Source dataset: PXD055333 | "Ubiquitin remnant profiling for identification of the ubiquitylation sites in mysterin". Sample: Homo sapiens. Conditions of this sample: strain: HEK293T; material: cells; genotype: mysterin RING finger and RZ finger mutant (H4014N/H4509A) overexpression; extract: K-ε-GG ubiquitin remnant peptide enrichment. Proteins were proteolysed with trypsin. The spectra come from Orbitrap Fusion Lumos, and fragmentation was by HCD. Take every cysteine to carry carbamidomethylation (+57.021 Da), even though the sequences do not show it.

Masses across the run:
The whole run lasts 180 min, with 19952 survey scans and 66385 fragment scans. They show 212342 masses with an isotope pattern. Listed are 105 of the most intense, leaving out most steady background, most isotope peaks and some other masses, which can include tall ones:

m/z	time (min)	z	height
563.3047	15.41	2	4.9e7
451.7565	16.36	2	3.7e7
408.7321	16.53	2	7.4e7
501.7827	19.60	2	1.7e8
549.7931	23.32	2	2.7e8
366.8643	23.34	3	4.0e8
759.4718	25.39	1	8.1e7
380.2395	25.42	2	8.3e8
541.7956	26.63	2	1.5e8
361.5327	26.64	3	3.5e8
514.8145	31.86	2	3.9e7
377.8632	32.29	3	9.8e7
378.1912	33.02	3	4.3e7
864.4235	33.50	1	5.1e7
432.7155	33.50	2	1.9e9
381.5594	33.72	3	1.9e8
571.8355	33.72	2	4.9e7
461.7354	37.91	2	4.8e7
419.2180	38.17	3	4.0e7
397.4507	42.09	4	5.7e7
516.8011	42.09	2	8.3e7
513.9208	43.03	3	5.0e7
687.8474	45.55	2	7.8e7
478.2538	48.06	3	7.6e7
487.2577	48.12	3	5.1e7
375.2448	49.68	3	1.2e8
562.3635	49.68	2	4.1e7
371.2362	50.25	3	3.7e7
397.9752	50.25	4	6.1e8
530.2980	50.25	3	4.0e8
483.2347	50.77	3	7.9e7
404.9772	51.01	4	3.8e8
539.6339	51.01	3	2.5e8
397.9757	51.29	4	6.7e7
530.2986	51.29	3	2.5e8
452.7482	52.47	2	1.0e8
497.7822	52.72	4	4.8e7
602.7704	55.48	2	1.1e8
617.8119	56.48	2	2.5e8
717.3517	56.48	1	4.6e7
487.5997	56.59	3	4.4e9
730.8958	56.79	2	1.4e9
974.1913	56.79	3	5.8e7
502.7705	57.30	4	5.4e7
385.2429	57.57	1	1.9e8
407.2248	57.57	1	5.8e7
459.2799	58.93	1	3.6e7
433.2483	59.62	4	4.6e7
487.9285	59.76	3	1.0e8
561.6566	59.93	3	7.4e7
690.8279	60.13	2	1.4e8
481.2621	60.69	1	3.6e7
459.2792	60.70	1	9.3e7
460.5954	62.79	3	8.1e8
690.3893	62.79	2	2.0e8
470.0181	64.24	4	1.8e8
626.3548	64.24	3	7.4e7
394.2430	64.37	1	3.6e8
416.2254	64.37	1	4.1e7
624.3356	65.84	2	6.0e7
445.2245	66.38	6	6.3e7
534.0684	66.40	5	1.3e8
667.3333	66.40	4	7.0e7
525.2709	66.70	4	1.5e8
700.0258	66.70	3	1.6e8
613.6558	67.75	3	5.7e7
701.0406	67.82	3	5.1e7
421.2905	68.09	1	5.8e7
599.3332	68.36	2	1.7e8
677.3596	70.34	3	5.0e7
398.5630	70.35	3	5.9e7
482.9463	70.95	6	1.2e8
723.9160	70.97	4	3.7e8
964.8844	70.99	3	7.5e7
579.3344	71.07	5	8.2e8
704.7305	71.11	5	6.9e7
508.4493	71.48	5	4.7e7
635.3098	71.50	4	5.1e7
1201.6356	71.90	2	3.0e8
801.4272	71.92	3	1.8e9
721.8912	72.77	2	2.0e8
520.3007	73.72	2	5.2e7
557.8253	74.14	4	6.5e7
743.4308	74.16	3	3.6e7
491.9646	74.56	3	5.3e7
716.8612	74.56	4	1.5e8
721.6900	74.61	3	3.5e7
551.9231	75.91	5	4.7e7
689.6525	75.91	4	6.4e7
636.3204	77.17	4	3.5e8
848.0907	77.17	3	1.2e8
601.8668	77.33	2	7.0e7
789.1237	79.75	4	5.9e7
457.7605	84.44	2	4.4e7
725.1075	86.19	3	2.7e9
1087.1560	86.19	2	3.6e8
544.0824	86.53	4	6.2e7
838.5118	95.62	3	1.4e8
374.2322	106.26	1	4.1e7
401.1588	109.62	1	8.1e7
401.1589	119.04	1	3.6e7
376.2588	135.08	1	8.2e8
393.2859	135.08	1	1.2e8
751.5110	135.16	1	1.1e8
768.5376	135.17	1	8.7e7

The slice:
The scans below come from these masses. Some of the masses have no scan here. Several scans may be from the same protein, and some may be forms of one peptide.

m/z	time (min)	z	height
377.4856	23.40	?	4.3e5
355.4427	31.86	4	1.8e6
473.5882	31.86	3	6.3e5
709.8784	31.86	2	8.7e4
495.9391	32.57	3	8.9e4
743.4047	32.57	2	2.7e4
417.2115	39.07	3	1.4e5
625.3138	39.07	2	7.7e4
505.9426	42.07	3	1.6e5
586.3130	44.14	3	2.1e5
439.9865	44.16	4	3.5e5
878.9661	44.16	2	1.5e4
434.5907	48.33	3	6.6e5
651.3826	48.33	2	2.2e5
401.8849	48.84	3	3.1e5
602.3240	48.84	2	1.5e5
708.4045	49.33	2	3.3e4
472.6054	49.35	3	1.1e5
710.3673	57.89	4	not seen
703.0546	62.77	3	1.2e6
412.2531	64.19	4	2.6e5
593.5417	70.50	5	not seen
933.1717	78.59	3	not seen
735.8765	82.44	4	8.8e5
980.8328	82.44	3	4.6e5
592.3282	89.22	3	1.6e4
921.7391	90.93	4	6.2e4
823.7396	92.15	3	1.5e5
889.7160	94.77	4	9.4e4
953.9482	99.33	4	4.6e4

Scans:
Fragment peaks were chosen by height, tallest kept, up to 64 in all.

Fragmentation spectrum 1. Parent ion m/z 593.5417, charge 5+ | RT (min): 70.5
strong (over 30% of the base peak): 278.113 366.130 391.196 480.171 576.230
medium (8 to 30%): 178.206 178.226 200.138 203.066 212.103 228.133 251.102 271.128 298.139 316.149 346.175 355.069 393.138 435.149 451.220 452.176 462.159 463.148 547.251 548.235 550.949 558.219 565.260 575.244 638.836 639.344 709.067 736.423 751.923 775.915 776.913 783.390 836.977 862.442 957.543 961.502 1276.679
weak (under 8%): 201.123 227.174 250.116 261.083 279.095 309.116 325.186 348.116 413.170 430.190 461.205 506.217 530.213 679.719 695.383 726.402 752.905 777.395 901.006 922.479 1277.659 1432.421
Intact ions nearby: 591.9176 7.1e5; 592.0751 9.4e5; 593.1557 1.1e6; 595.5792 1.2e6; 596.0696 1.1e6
Rank 1: no peptide assigned

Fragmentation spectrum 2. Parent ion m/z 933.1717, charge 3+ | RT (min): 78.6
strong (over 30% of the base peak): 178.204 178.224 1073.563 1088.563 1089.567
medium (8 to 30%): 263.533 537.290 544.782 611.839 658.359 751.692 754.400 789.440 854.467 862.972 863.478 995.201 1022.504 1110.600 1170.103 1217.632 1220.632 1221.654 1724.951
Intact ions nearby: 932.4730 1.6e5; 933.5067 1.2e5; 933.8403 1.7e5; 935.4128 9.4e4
Rank 1: K[+114.0429]LSQERPGVLLNQFPCENLLTVK
Confidence: 0.60
Alternatives: none of these, 0.40
Protein: Tubulin--tyrosine ligase-like protein 12 (TTLL12, Q14166), if the peptide is right
Fragment assignments: 1073.56: y9 | 1221.65: y21²⁺ | 1220.63: y10 | 537.29: y9²⁺ | 863.48: b14²⁺ isotope | 862.97: b14²⁺ | 789.44: b13²⁺ | 1724.95: b14 | 854.47: b14-NH3²⁺ | 611.84: b10²⁺ | 1217.63: b20-NH3²⁺

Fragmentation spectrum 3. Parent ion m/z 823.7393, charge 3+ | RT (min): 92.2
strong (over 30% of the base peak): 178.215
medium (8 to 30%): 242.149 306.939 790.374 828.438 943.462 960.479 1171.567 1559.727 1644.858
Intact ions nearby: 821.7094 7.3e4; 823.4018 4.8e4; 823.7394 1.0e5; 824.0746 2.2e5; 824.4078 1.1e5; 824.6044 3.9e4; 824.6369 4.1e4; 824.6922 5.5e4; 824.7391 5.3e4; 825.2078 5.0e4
Rank 1: ANQELGLALDSWDLDFYTK[+114.0429]R
Confidence: 0.60
Alternatives: none of these, 0.40
Protein: Phosphoribosylformylglycinamidine synthase (PFAS, O15067), if the peptide is right
Fragment assignments: 943.46: y6 | 1171.57: y8 | 828.44: y5 | 1559.73: y11 | 242.15: GLA internal

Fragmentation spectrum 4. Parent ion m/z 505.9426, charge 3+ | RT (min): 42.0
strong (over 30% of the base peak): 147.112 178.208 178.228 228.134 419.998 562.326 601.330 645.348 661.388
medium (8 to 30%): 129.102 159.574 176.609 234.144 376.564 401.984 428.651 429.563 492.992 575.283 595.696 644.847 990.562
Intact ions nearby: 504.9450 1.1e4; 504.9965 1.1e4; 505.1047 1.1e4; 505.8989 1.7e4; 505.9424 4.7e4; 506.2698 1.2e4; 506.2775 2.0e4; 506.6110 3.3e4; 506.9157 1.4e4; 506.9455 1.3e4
Rank 1: INSPNSK[+114.0429]VNTLSK
Confidence: 0.99
Protein: Trifunctional enzyme subunit alpha, mitochondrial (HADHA, P40939)
Fragment assignments: 601.33: y10²⁺ | 228.13: b2 | 645.35: y11²⁺ isotope | 661.39: y6 | 562.33: y5 | 147.11: y1 | 990.56: y8 | 644.85: y11²⁺ | 234.14: y2 | 129.10: y1-H2O

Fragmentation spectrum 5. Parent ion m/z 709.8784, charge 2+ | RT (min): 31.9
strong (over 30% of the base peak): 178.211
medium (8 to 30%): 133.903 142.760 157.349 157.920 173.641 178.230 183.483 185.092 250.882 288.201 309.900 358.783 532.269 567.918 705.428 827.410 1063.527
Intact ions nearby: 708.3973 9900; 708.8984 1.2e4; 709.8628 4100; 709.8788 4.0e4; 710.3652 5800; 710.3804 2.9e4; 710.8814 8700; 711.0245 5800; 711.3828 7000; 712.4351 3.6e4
Rank 1: LK[+114.0429]HVSHGEELR
Confidence: 0.90
Protein: Podocalyxin-like protein 2 (PODXL2, Q9NZ53)
Fragment assignments: 1063.53: y9 | 827.41: y7 | 532.27: y9²⁺ | 288.20: y2

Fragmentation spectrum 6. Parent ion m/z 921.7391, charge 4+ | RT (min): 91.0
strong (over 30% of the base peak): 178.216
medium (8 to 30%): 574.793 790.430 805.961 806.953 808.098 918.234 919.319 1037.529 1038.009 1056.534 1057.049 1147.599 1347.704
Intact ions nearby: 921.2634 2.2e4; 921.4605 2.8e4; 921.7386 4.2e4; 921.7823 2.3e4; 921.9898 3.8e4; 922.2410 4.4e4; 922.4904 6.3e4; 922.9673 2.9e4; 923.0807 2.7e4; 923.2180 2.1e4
Rank 1: KLSQERPGVLLNQFPCENLLTVK[+114.0429]DCLASIAR
Confidence: 0.60
Alternatives: none of these, 0.40
Protein: Tubulin--tyrosine ligase-like protein 12 (TTLL12, Q14166), if the peptide is right
Fragment assignments: 1037.53: y17²⁺ | 1347.70: y11 | 805.96: b14²⁺ | 1147.60: y9 | 790.43: y7

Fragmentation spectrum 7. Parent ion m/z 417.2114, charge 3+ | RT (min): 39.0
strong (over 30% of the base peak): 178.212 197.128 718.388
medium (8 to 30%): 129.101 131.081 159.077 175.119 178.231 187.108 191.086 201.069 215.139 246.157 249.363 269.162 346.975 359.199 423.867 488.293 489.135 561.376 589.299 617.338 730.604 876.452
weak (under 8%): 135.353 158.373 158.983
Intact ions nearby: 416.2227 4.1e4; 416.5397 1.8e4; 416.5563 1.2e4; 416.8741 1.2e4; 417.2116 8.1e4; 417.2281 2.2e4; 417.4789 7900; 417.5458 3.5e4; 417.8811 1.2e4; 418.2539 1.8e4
Rank 1: ELMSATEK[+114.0429]AR
Confidence: 0.99
Protein: Centrosomal protein of 131 kDa (CEP131, Q9UPN4)
Fragment assignments: 718.39: y5 | 617.34: y4 | 488.29: y3 | 215.14: a2 | 175.12: y1 | 876.45: y7 | 246.16: y2

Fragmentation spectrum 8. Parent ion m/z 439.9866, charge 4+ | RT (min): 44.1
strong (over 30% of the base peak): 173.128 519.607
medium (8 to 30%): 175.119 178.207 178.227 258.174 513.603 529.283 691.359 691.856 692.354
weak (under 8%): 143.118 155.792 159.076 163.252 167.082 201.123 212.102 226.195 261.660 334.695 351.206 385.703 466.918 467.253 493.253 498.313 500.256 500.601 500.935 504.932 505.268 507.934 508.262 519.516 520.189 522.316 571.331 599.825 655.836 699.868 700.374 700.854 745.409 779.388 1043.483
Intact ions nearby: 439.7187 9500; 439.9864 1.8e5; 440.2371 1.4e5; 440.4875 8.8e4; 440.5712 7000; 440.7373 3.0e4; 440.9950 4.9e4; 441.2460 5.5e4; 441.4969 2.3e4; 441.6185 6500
Rank 1: SIGTANRPMGAGEALRR
Confidence: 0.99
Protein: Interleukin enhancer-binding factor 3 (ILF3, Q12906)
Fragment assignments: 519.61: y15³⁺ | 173.13: a2 | 529.28: y10²⁺ | 692.35: y13-NH3²⁺ 2nd isotope | 691.86: y13-NH3²⁺ isotope | 691.36: y13-NH3²⁺ | 258.17: y4²⁺ | 175.12: y1 | 201.12: b2 | 655.84: y12-NH3²⁺ | 500.94: y14³⁺ isotope | 467.25: y13³⁺ isotope | 500.60: y14³⁺ | 700.37: b7 | 466.92: y13³⁺ | 159.08: GT internal | 699.87: y13²⁺ | 493.25: b10²⁺ | 498.31: y4-NH3 | 351.21: y6²⁺

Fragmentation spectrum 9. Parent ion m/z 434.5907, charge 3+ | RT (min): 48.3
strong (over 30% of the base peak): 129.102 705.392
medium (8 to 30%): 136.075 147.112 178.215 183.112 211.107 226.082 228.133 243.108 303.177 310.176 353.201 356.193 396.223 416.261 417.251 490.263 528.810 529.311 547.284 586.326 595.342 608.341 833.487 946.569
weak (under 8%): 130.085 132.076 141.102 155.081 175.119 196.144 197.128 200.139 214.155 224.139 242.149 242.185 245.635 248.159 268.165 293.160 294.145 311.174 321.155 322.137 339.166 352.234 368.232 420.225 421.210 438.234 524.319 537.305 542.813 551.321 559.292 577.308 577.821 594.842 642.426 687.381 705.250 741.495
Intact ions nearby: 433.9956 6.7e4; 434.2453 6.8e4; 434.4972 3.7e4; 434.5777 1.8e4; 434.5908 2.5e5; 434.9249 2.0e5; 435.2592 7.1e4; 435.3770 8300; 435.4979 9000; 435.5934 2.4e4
Rank 1: LNQLKPGLQYK
Confidence: 0.99
Protein: Interleukin enhancer-binding factor 3 (ILF3, Q12906)
Fragment assignments: 705.39: y6 | 129.10: y1-H2O | 243.11: NQ internal | 833.49: y7 | 396.22: PGLQ internal | 529.31: y9-NH3²⁺ | 136.08: imm(Y) | 147.11: y1 | 608.34: y5 | 310.18: y2 | 356.19: b3 | 586.33: y10-NH3²⁺ | 228.13: b2 | 946.57: y8 | 211.11: b2-NH3 | 353.20: y6²⁺ | 595.34: y10²⁺ isotope | 417.25: y7²⁺ | 130.09: y1-NH3 | 594.84: y10²⁺ | 421.21: y3-NH3 | 242.15: QL internal | 339.17: b3-NH3 | 214.16: QL-CO internal | 200.14: a2 | 438.23: y3 | 242.19: LK internal | 155.08: PG internal | 268.17: PGL internal | 420.23: y3-H2O | 551.32: y4

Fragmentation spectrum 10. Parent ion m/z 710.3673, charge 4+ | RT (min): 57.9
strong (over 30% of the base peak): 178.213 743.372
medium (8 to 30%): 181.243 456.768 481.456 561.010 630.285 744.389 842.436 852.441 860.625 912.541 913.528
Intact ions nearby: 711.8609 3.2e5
Rank 1: KRPASLSTAPSEK[+114.0429]GATWNVLDDQPR
Confidence: 0.60
Alternatives: none of these, 0.40
Protein: Centrosomal protein of 131 kDa (CEP131, Q9UPN4), if the peptide is right
Fragment assignments: 743.37: y6 | 630.29: y5 | 456.77: b9²⁺ | 842.44: y7

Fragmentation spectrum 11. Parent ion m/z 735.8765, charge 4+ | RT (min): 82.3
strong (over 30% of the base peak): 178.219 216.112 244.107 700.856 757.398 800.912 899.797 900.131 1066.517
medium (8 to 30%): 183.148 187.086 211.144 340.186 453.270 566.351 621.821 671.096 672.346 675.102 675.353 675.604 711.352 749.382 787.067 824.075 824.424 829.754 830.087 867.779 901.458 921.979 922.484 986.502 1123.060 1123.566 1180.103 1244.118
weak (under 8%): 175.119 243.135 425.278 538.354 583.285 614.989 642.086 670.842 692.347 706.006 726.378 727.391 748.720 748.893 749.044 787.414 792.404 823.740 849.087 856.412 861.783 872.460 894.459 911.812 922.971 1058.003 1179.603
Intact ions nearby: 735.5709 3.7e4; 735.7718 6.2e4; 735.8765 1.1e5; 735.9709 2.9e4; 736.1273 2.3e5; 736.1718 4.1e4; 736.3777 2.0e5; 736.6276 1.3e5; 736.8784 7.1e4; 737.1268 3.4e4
Rank 1: GWPLELLCEK[+114.0429]SIGTANRPMGAGEALR
Confidence: 0.99
Protein: Interleukin enhancer-binding factor 3 (ILF3, Q12906)
Fragment assignments: 700.86: y14²⁺ | 900.13: y24³⁺ isotope | 800.91: y16²⁺ | 899.80: y24³⁺ | 757.40: y15²⁺ | 1066.52: y19²⁺ | 216.11: a2 | 244.11: b2 | 1123.57: y20²⁺ isotope | 672.35: y13²⁺ | 830.09: y22³⁺ isotope | 453.27: PLEL internal | 986.50: y18²⁺ | 675.35: y24⁴⁺ isotope | 183.15: PL-CO internal | 340.19: PLE internal | 675.60: y24⁴⁺ 2nd isotope | 922.48: y17²⁺ isotope | 1180.10: y21²⁺ isotope | 1123.06: y20²⁺ | 211.14: PL internal | 749.38: y20³⁺ isotope | 711.35: y19³⁺ | 1244.12: y22²⁺ | 829.75: y22³⁺ | 675.10: y24⁴⁺ | 566.35: PLELL internal | 921.98: y17²⁺ | 621.82: y12²⁺ | 901.46: y9 | 749.04: y20³⁺ | 692.35: y14-NH3²⁺ | 1179.60: y21²⁺ | 670.84: b10²⁺ | 792.40: y16-NH3²⁺ | 583.29: b5 | 175.12: y1 | 614.99: y17³⁺ | 1058.00: y19-NH3²⁺ | 243.14: LE internal

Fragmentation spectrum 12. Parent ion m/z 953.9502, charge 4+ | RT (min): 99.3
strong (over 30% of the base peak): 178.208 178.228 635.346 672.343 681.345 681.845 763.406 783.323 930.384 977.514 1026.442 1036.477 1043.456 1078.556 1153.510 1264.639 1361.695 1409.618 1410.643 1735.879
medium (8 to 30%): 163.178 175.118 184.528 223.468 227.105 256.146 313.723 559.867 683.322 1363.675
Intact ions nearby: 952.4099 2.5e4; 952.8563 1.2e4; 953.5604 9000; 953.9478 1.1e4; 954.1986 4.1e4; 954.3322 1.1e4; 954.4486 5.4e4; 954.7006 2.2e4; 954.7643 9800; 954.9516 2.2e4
Rank 1: QVHCEEFIPEFEK[+114.0429]QYPEFPWTDVQAEIFR
Confidence: 0.90
Protein: Tubulin--tyrosine ligase-like protein 12 (TTLL12, Q14166)
Fragment assignments: 1078.56: y9 | 1043.46: b8 | 930.38: b7 | 1361.70: y11 | 763.41: y6 | 681.85: y11²⁺ isotope | 977.51: y8 | 1026.44: b8-NH3 | 783.32: b6 | 1264.64: y10 | 1409.62: b21-H2O²⁺ | 681.35: y11²⁺ | 635.35: y5 | 672.34: y11-H2O²⁺ | 175.12: y1 | 227.11: PE internal

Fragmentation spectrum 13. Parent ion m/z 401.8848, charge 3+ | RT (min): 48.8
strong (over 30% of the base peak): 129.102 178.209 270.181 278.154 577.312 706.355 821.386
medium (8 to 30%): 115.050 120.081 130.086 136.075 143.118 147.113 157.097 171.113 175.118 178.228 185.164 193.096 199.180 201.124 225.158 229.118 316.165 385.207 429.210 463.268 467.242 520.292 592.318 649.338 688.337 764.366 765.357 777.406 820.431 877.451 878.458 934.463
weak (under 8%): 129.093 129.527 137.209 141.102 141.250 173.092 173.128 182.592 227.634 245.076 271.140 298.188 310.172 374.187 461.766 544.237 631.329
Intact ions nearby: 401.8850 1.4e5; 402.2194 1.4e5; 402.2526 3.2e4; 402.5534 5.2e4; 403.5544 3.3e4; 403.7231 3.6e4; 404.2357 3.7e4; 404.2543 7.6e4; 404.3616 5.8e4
Rank 1: IGVLDEGK[+114.0429]MK
Confidence: 0.99
Protein: Small ribosomal subunit protein uS4 (RPS9, P46781)
Fragment assignments: 129.10: y1-H2O | 821.39: y6 | 577.31: y4 | 706.36: y5 | 270.18: b3 | 278.15: y2 | 934.46: y7 | 520.29: y3 | 171.11: b2 | 147.11: y1 | 130.09: y1-NH3 | 385.21: GVLD internal | 429.21: EGK[+114.0429] internal | 143.12: a2 | 544.24: DEGK[+114.0429] internal

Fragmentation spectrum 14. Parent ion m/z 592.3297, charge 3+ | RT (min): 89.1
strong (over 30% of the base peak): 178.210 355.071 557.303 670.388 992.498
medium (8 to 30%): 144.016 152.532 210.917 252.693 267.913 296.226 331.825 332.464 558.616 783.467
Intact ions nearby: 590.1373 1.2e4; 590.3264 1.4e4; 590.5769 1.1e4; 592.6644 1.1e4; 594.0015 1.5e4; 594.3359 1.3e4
Rank 1: RTLADIIMEK[+114.0429]LTEK
Confidence: 0.45
Alternatives: RTLADIIMEKLTEK[+114.0429], 0.15; none of these, 0.40
Localization is not certain.
Protein: Bystin (BYSL, Q13895), if the peptide is right
Fragment assignments for the first candidate: 557.30: b5 | 670.39: b6 | 992.50: y7 | 783.47: b7

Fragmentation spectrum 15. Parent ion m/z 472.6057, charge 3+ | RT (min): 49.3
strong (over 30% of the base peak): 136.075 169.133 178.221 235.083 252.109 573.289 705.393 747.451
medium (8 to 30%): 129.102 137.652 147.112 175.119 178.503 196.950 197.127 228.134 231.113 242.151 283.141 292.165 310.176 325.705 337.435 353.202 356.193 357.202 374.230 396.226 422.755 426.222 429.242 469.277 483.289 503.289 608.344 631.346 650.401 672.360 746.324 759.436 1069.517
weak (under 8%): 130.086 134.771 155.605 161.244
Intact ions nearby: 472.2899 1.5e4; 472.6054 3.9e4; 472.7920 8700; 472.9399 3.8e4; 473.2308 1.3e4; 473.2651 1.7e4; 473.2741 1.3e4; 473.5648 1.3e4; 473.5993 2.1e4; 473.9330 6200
Compared with scan 9, the neutral mass is about 114.05 Da heavier. Recurring here: that scan's b2, b3, y1, y2, y5, y6 and y6²⁺.
Rank 1: LNQLK[+114.0429]PGLQYK
Confidence: 0.99
Protein: Interleukin enhancer-binding factor 3 (ILF3, Q12906)
Fragment assignments: 705.39: y6 | 136.08: imm(Y) | 356.19: b3 | 608.34: y5 | 469.28: b4 | 129.10: y1-H2O | 353.20: y6²⁺ | 396.23: b6-NH3²⁺ | 147.11: y1 | 310.18: y2 | 228.13: b2 | 292.17: y2-H2O | 130.09: y1-NH3
Probable co-eluting peptide: NHPSFYVFNHR, 3+, precursor 473.23. Ions: 175.12: y1 | 252.11: b2 | 426.22: y3 | 573.29: y4 | 672.36: y5 | 746.32: b6 | 1069.52: y8

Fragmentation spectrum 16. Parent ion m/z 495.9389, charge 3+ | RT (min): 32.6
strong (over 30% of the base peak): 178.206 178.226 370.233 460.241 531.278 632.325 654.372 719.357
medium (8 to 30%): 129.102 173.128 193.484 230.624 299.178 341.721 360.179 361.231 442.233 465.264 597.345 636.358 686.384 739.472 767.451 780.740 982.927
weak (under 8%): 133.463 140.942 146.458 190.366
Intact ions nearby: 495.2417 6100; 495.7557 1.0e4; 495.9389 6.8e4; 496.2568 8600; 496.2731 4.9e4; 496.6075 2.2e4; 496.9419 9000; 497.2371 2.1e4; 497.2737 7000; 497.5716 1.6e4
Rank 1: K[+114.0429]RPASLSTAPSEK
Confidence: 0.90
Protein: Centrosomal protein of 131 kDa (CEP131, Q9UPN4)
Fragment assignments: 460.24: y4 | 719.36: y7 | 632.33: y6 | 654.37: b5 | 531.28: y5 | 636.36: b5-H2O | 767.45: b6 | 129.10: y1-H2O | 442.23: y4-H2O | 230.62: y4²⁺ | 360.18: y7²⁺

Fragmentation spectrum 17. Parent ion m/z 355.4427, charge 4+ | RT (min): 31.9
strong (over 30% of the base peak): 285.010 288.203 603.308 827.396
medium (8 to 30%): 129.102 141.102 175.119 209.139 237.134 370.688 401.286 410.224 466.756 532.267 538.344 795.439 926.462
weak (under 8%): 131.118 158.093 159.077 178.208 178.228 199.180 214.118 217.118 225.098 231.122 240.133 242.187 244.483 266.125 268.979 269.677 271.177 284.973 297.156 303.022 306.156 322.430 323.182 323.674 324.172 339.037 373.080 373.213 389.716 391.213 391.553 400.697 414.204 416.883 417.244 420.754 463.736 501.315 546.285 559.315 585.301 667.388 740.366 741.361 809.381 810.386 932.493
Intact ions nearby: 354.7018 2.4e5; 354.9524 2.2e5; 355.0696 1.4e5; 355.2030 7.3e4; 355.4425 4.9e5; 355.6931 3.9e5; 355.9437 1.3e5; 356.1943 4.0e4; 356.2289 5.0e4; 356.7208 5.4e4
Same neutral mass as scan 5, at another charge and at about the same time. Shared peaks include that scan's y2, y7 and y9²⁺.
Rank 1: LK[+114.0429]HVSHGEELR
Confidence: 0.99
Protein: Podocalyxin-like protein 2 (PODXL2, Q9NZ53)
Fragment assignments: 288.20: y2 | 827.40: y7 | 603.31: y5 | 175.12: y1 | 532.27: y9²⁺ | 926.46: y8 | 370.69: y6²⁺ | 417.24: y3 | 740.37: y6 | 414.20: y7²⁺ | 546.29: y4 | 271.18: y2-NH3 | 463.74: y8²⁺ | 158.09: y1-NH3 | 809.38: y7-H2O | 585.30: y5-H2O

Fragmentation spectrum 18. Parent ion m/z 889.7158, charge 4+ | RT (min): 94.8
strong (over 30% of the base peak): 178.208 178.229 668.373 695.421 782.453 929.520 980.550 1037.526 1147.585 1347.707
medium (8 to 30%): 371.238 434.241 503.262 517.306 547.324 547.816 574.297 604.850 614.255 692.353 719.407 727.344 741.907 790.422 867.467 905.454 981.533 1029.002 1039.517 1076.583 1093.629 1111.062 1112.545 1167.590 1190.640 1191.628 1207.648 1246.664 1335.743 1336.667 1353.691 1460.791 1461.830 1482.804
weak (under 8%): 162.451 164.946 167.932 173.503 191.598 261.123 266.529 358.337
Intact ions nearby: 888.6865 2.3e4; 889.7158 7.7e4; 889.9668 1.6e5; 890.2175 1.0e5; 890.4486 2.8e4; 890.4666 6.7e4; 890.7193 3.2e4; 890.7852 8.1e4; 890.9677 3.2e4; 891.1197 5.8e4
Rank 1: LSQERPGVLLNQFPCENLLTVK[+114.0429]DCLASIAR
Confidence: 0.90
Protein: Tubulin--tyrosine ligase-like protein 12 (TTLL12, Q14166)
Fragment assignments: 1037.53: y17²⁺ | 980.55: b9 | 1347.71: y11 | 1147.59: y9 | 668.37: b12²⁺ | 1111.06: y18²⁺ | 905.45: y8 | 867.47: b8 | 1482.80: b13 | 1093.63: b10 | 741.91: b13²⁺ | 1460.79: y12 | 790.42: y7 | 1190.64: b11-NH3 | 1335.74: b12 | 574.30: y9²⁺ | 1246.66: y10 | 1029.00: y17-NH3²⁺ | 517.31: y5 | 1336.67: y22-NH3²⁺ | 1039.52: b18-H2O²⁺ | 434.24: b8²⁺ | 727.34: PCENLL internal | 547.32: b10²⁺ | 503.26: LNQF internal

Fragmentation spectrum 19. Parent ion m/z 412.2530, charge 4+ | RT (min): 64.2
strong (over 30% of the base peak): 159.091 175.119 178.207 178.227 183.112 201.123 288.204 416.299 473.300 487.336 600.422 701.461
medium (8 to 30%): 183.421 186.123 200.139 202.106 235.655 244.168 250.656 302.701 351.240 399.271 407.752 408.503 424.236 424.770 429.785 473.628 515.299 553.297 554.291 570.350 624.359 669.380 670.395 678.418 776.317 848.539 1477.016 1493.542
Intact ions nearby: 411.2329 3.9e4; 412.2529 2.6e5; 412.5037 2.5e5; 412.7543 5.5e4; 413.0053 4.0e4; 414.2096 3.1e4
Rank 1: EVWRVKFTLAKIR
Confidence: 0.99
Protein: Small ribosomal subunit protein uS4 (RPS9, P46781)
Fragment assignments: 487.34: y4 | 288.20: y2 | 416.30: y3 | 159.09: imm(W) | 600.42: y5 | 201.12: a2 | 473.30: y11³⁺ | 175.12: y1 | 701.46: y6 | 407.75: prec-H2O⁴⁺ | 553.30: b4-H2O | 424.77: y7²⁺ | 200.14: y3-NH3²⁺ | 848.54: y7 | 244.17: y4²⁺ | 570.35: WRVK internal | 399.27: y3-NH3 | 235.66: y4-NH3²⁺ | 351.24: y6²⁺

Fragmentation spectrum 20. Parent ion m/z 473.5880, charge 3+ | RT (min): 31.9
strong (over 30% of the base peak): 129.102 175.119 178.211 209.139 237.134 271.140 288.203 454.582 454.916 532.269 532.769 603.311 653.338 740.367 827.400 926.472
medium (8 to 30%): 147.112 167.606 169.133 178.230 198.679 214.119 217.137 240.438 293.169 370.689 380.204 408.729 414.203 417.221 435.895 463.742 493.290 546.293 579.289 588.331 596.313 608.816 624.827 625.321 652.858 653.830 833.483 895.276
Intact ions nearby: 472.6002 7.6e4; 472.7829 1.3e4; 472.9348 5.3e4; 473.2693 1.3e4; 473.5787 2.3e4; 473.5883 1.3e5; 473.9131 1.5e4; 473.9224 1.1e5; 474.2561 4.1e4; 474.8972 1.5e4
Same neutral mass as scan 5, in a different charge state and at about the same time. Shared peaks include scan 5's y2, y7 and y9²⁺.
Rank 1: LK[+114.0429]HVSHGEELR
Confidence: 0.99
Protein: Podocalyxin-like protein 2 (PODXL2, Q9NZ53)
Fragment assignments: 603.31: y5 | 827.40: y7 | 532.77: y9²⁺ isotope | 532.27: y9²⁺ | 653.34: y10²⁺ | 926.47: y8 | 288.20: y2 | 740.37: y6 | 237.13: HV internal | 175.12: y1 | 209.14: HV-CO internal | 370.69: y6²⁺ | 463.74: y8²⁺ | 493.29: b3 | 408.73: b6²⁺ | 414.20: y7²⁺ | 380.20: K[+114.0429]H internal | 546.29: y4 | 435.90: y10³⁺

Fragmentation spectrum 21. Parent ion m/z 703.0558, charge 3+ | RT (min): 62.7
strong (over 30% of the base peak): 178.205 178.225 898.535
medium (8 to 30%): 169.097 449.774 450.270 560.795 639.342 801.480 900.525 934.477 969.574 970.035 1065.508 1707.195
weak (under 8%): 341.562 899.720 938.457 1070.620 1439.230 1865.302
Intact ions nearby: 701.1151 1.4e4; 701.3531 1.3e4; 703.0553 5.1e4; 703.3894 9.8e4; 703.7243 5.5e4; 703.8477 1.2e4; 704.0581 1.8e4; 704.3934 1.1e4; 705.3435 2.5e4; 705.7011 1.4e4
Rank 1: APPLK[+114.0429]SSNQTAPSLNNIIK
Confidence: 0.90
Protein: Centrosomal protein of 131 kDa (CEP131, Q9UPN4)
Fragment assignments: 898.54: y8 | 449.77: y8²⁺ | 969.57: y9 | 970.04: y17²⁺ | 560.80: b10-H2O²⁺ | 169.10: b2 | 801.48: y7 | 639.34: PSLNNI internal | 1070.62: y10

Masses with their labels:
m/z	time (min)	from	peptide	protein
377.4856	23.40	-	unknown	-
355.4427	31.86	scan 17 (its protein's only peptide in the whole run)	LK[+114.0429]HVSHGEELR	PODXL2 (rests on one peptide)
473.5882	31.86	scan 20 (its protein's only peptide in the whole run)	LK[+114.0429]HVSHGEELR	PODXL2 (rests on one peptide)
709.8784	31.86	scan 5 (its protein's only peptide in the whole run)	LK[+114.0429]HVSHGEELR	PODXL2 (rests on one peptide)
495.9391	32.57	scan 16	K[+114.0429]RPASLSTAPSEK	CEP131
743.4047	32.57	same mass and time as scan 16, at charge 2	K[+114.0429]RPASLSTAPSEK	CEP131
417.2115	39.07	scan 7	ELMSATEK[+114.0429]AR	CEP131
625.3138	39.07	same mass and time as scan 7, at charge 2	ELMSATEK[+114.0429]AR	CEP131
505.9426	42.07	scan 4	INSPNSK[+114.0429]VNTLSK	HADHA
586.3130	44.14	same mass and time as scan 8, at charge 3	SIGTANRPMGAGEALRR	ILF3
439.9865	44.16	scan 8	SIGTANRPMGAGEALRR	ILF3
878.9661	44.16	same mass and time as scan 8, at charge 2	SIGTANRPMGAGEALRR	ILF3
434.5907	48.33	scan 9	LNQLKPGLQYK	ILF3
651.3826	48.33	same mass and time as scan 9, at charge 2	LNQLKPGLQYK	ILF3
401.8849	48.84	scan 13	IGVLDEGK[+114.0429]MK	RPS9
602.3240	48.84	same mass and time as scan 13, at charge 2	IGVLDEGK[+114.0429]MK	RPS9
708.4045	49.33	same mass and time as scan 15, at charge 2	LNQLK[+114.0429]PGLQYK	ILF3
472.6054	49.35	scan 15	LNQLK[+114.0429]PGLQYK	ILF3
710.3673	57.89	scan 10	KRPASLSTAPSEK[+114.0429]GATWNVLDDQPR (uncertain)	CEP131, if the peptide is right
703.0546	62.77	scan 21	APPLK[+114.0429]SSNQTAPSLNNIIK	CEP131
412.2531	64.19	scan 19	EVWRVKFTLAKIR	RPS9
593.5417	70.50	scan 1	unknown	-
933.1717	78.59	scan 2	K[+114.0429]LSQERPGVLLNQFPCENLLTVK (uncertain)	TTLL12, if the peptide is right
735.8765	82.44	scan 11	GWPLELLCEK[+114.0429]SIGTANRPMGAGEALR	ILF3
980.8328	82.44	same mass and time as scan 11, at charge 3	GWPLELLCEK[+114.0429]SIGTANRPMGAGEALR	ILF3
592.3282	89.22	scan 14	RTLADIIMEK[+114.0429]LTEK (only a guess)	BYSL, if the peptide is right
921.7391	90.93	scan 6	KLSQERPGVLLNQFPCENLLTVK[+114.0429]DCLASIAR (uncertain)	TTLL12, if the peptide is right
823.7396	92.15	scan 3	ANQELGLALDSWDLDFYTK[+114.0429]R (uncertain)	PFAS, if the peptide is right
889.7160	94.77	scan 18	LSQERPGVLLNQFPCENLLTVK[+114.0429]DCLASIAR	TTLL12
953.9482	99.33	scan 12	QVHCEEFIPEFEK[+114.0429]QYPEFPWTDVQAEIFR	TTLL12

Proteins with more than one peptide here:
- Scans 7, 16 and 21: 3 peptides of Centrosomal protein of 131 kDa (CEP131, Q9UPN4). These scans cover residues 110-122, 196-214 and 682-691 of its 1083 residues. Scan 10 may belong here too.
- Scans 8, 9, 11 and 15: 3 peptides of Interleukin enhancer-binding factor 3 (ILF3, Q12906). These scans cover residues 248-274 and 409-419 of its 894 residues.
- Scans 12 and 18: 2 peptides of Tubulin--tyrosine ligase-like protein 12 (TTLL12, Q14166). These scans cover residues 347-376 and 525-553 of its 644 residues. Scans 2 and 6 may belong here too.
- Scans 13 and 19: 2 peptides of Small ribosomal subunit protein uS4 (RPS9, P46781). These scans cover residues 42-54 and 84-93 of its 194 residues.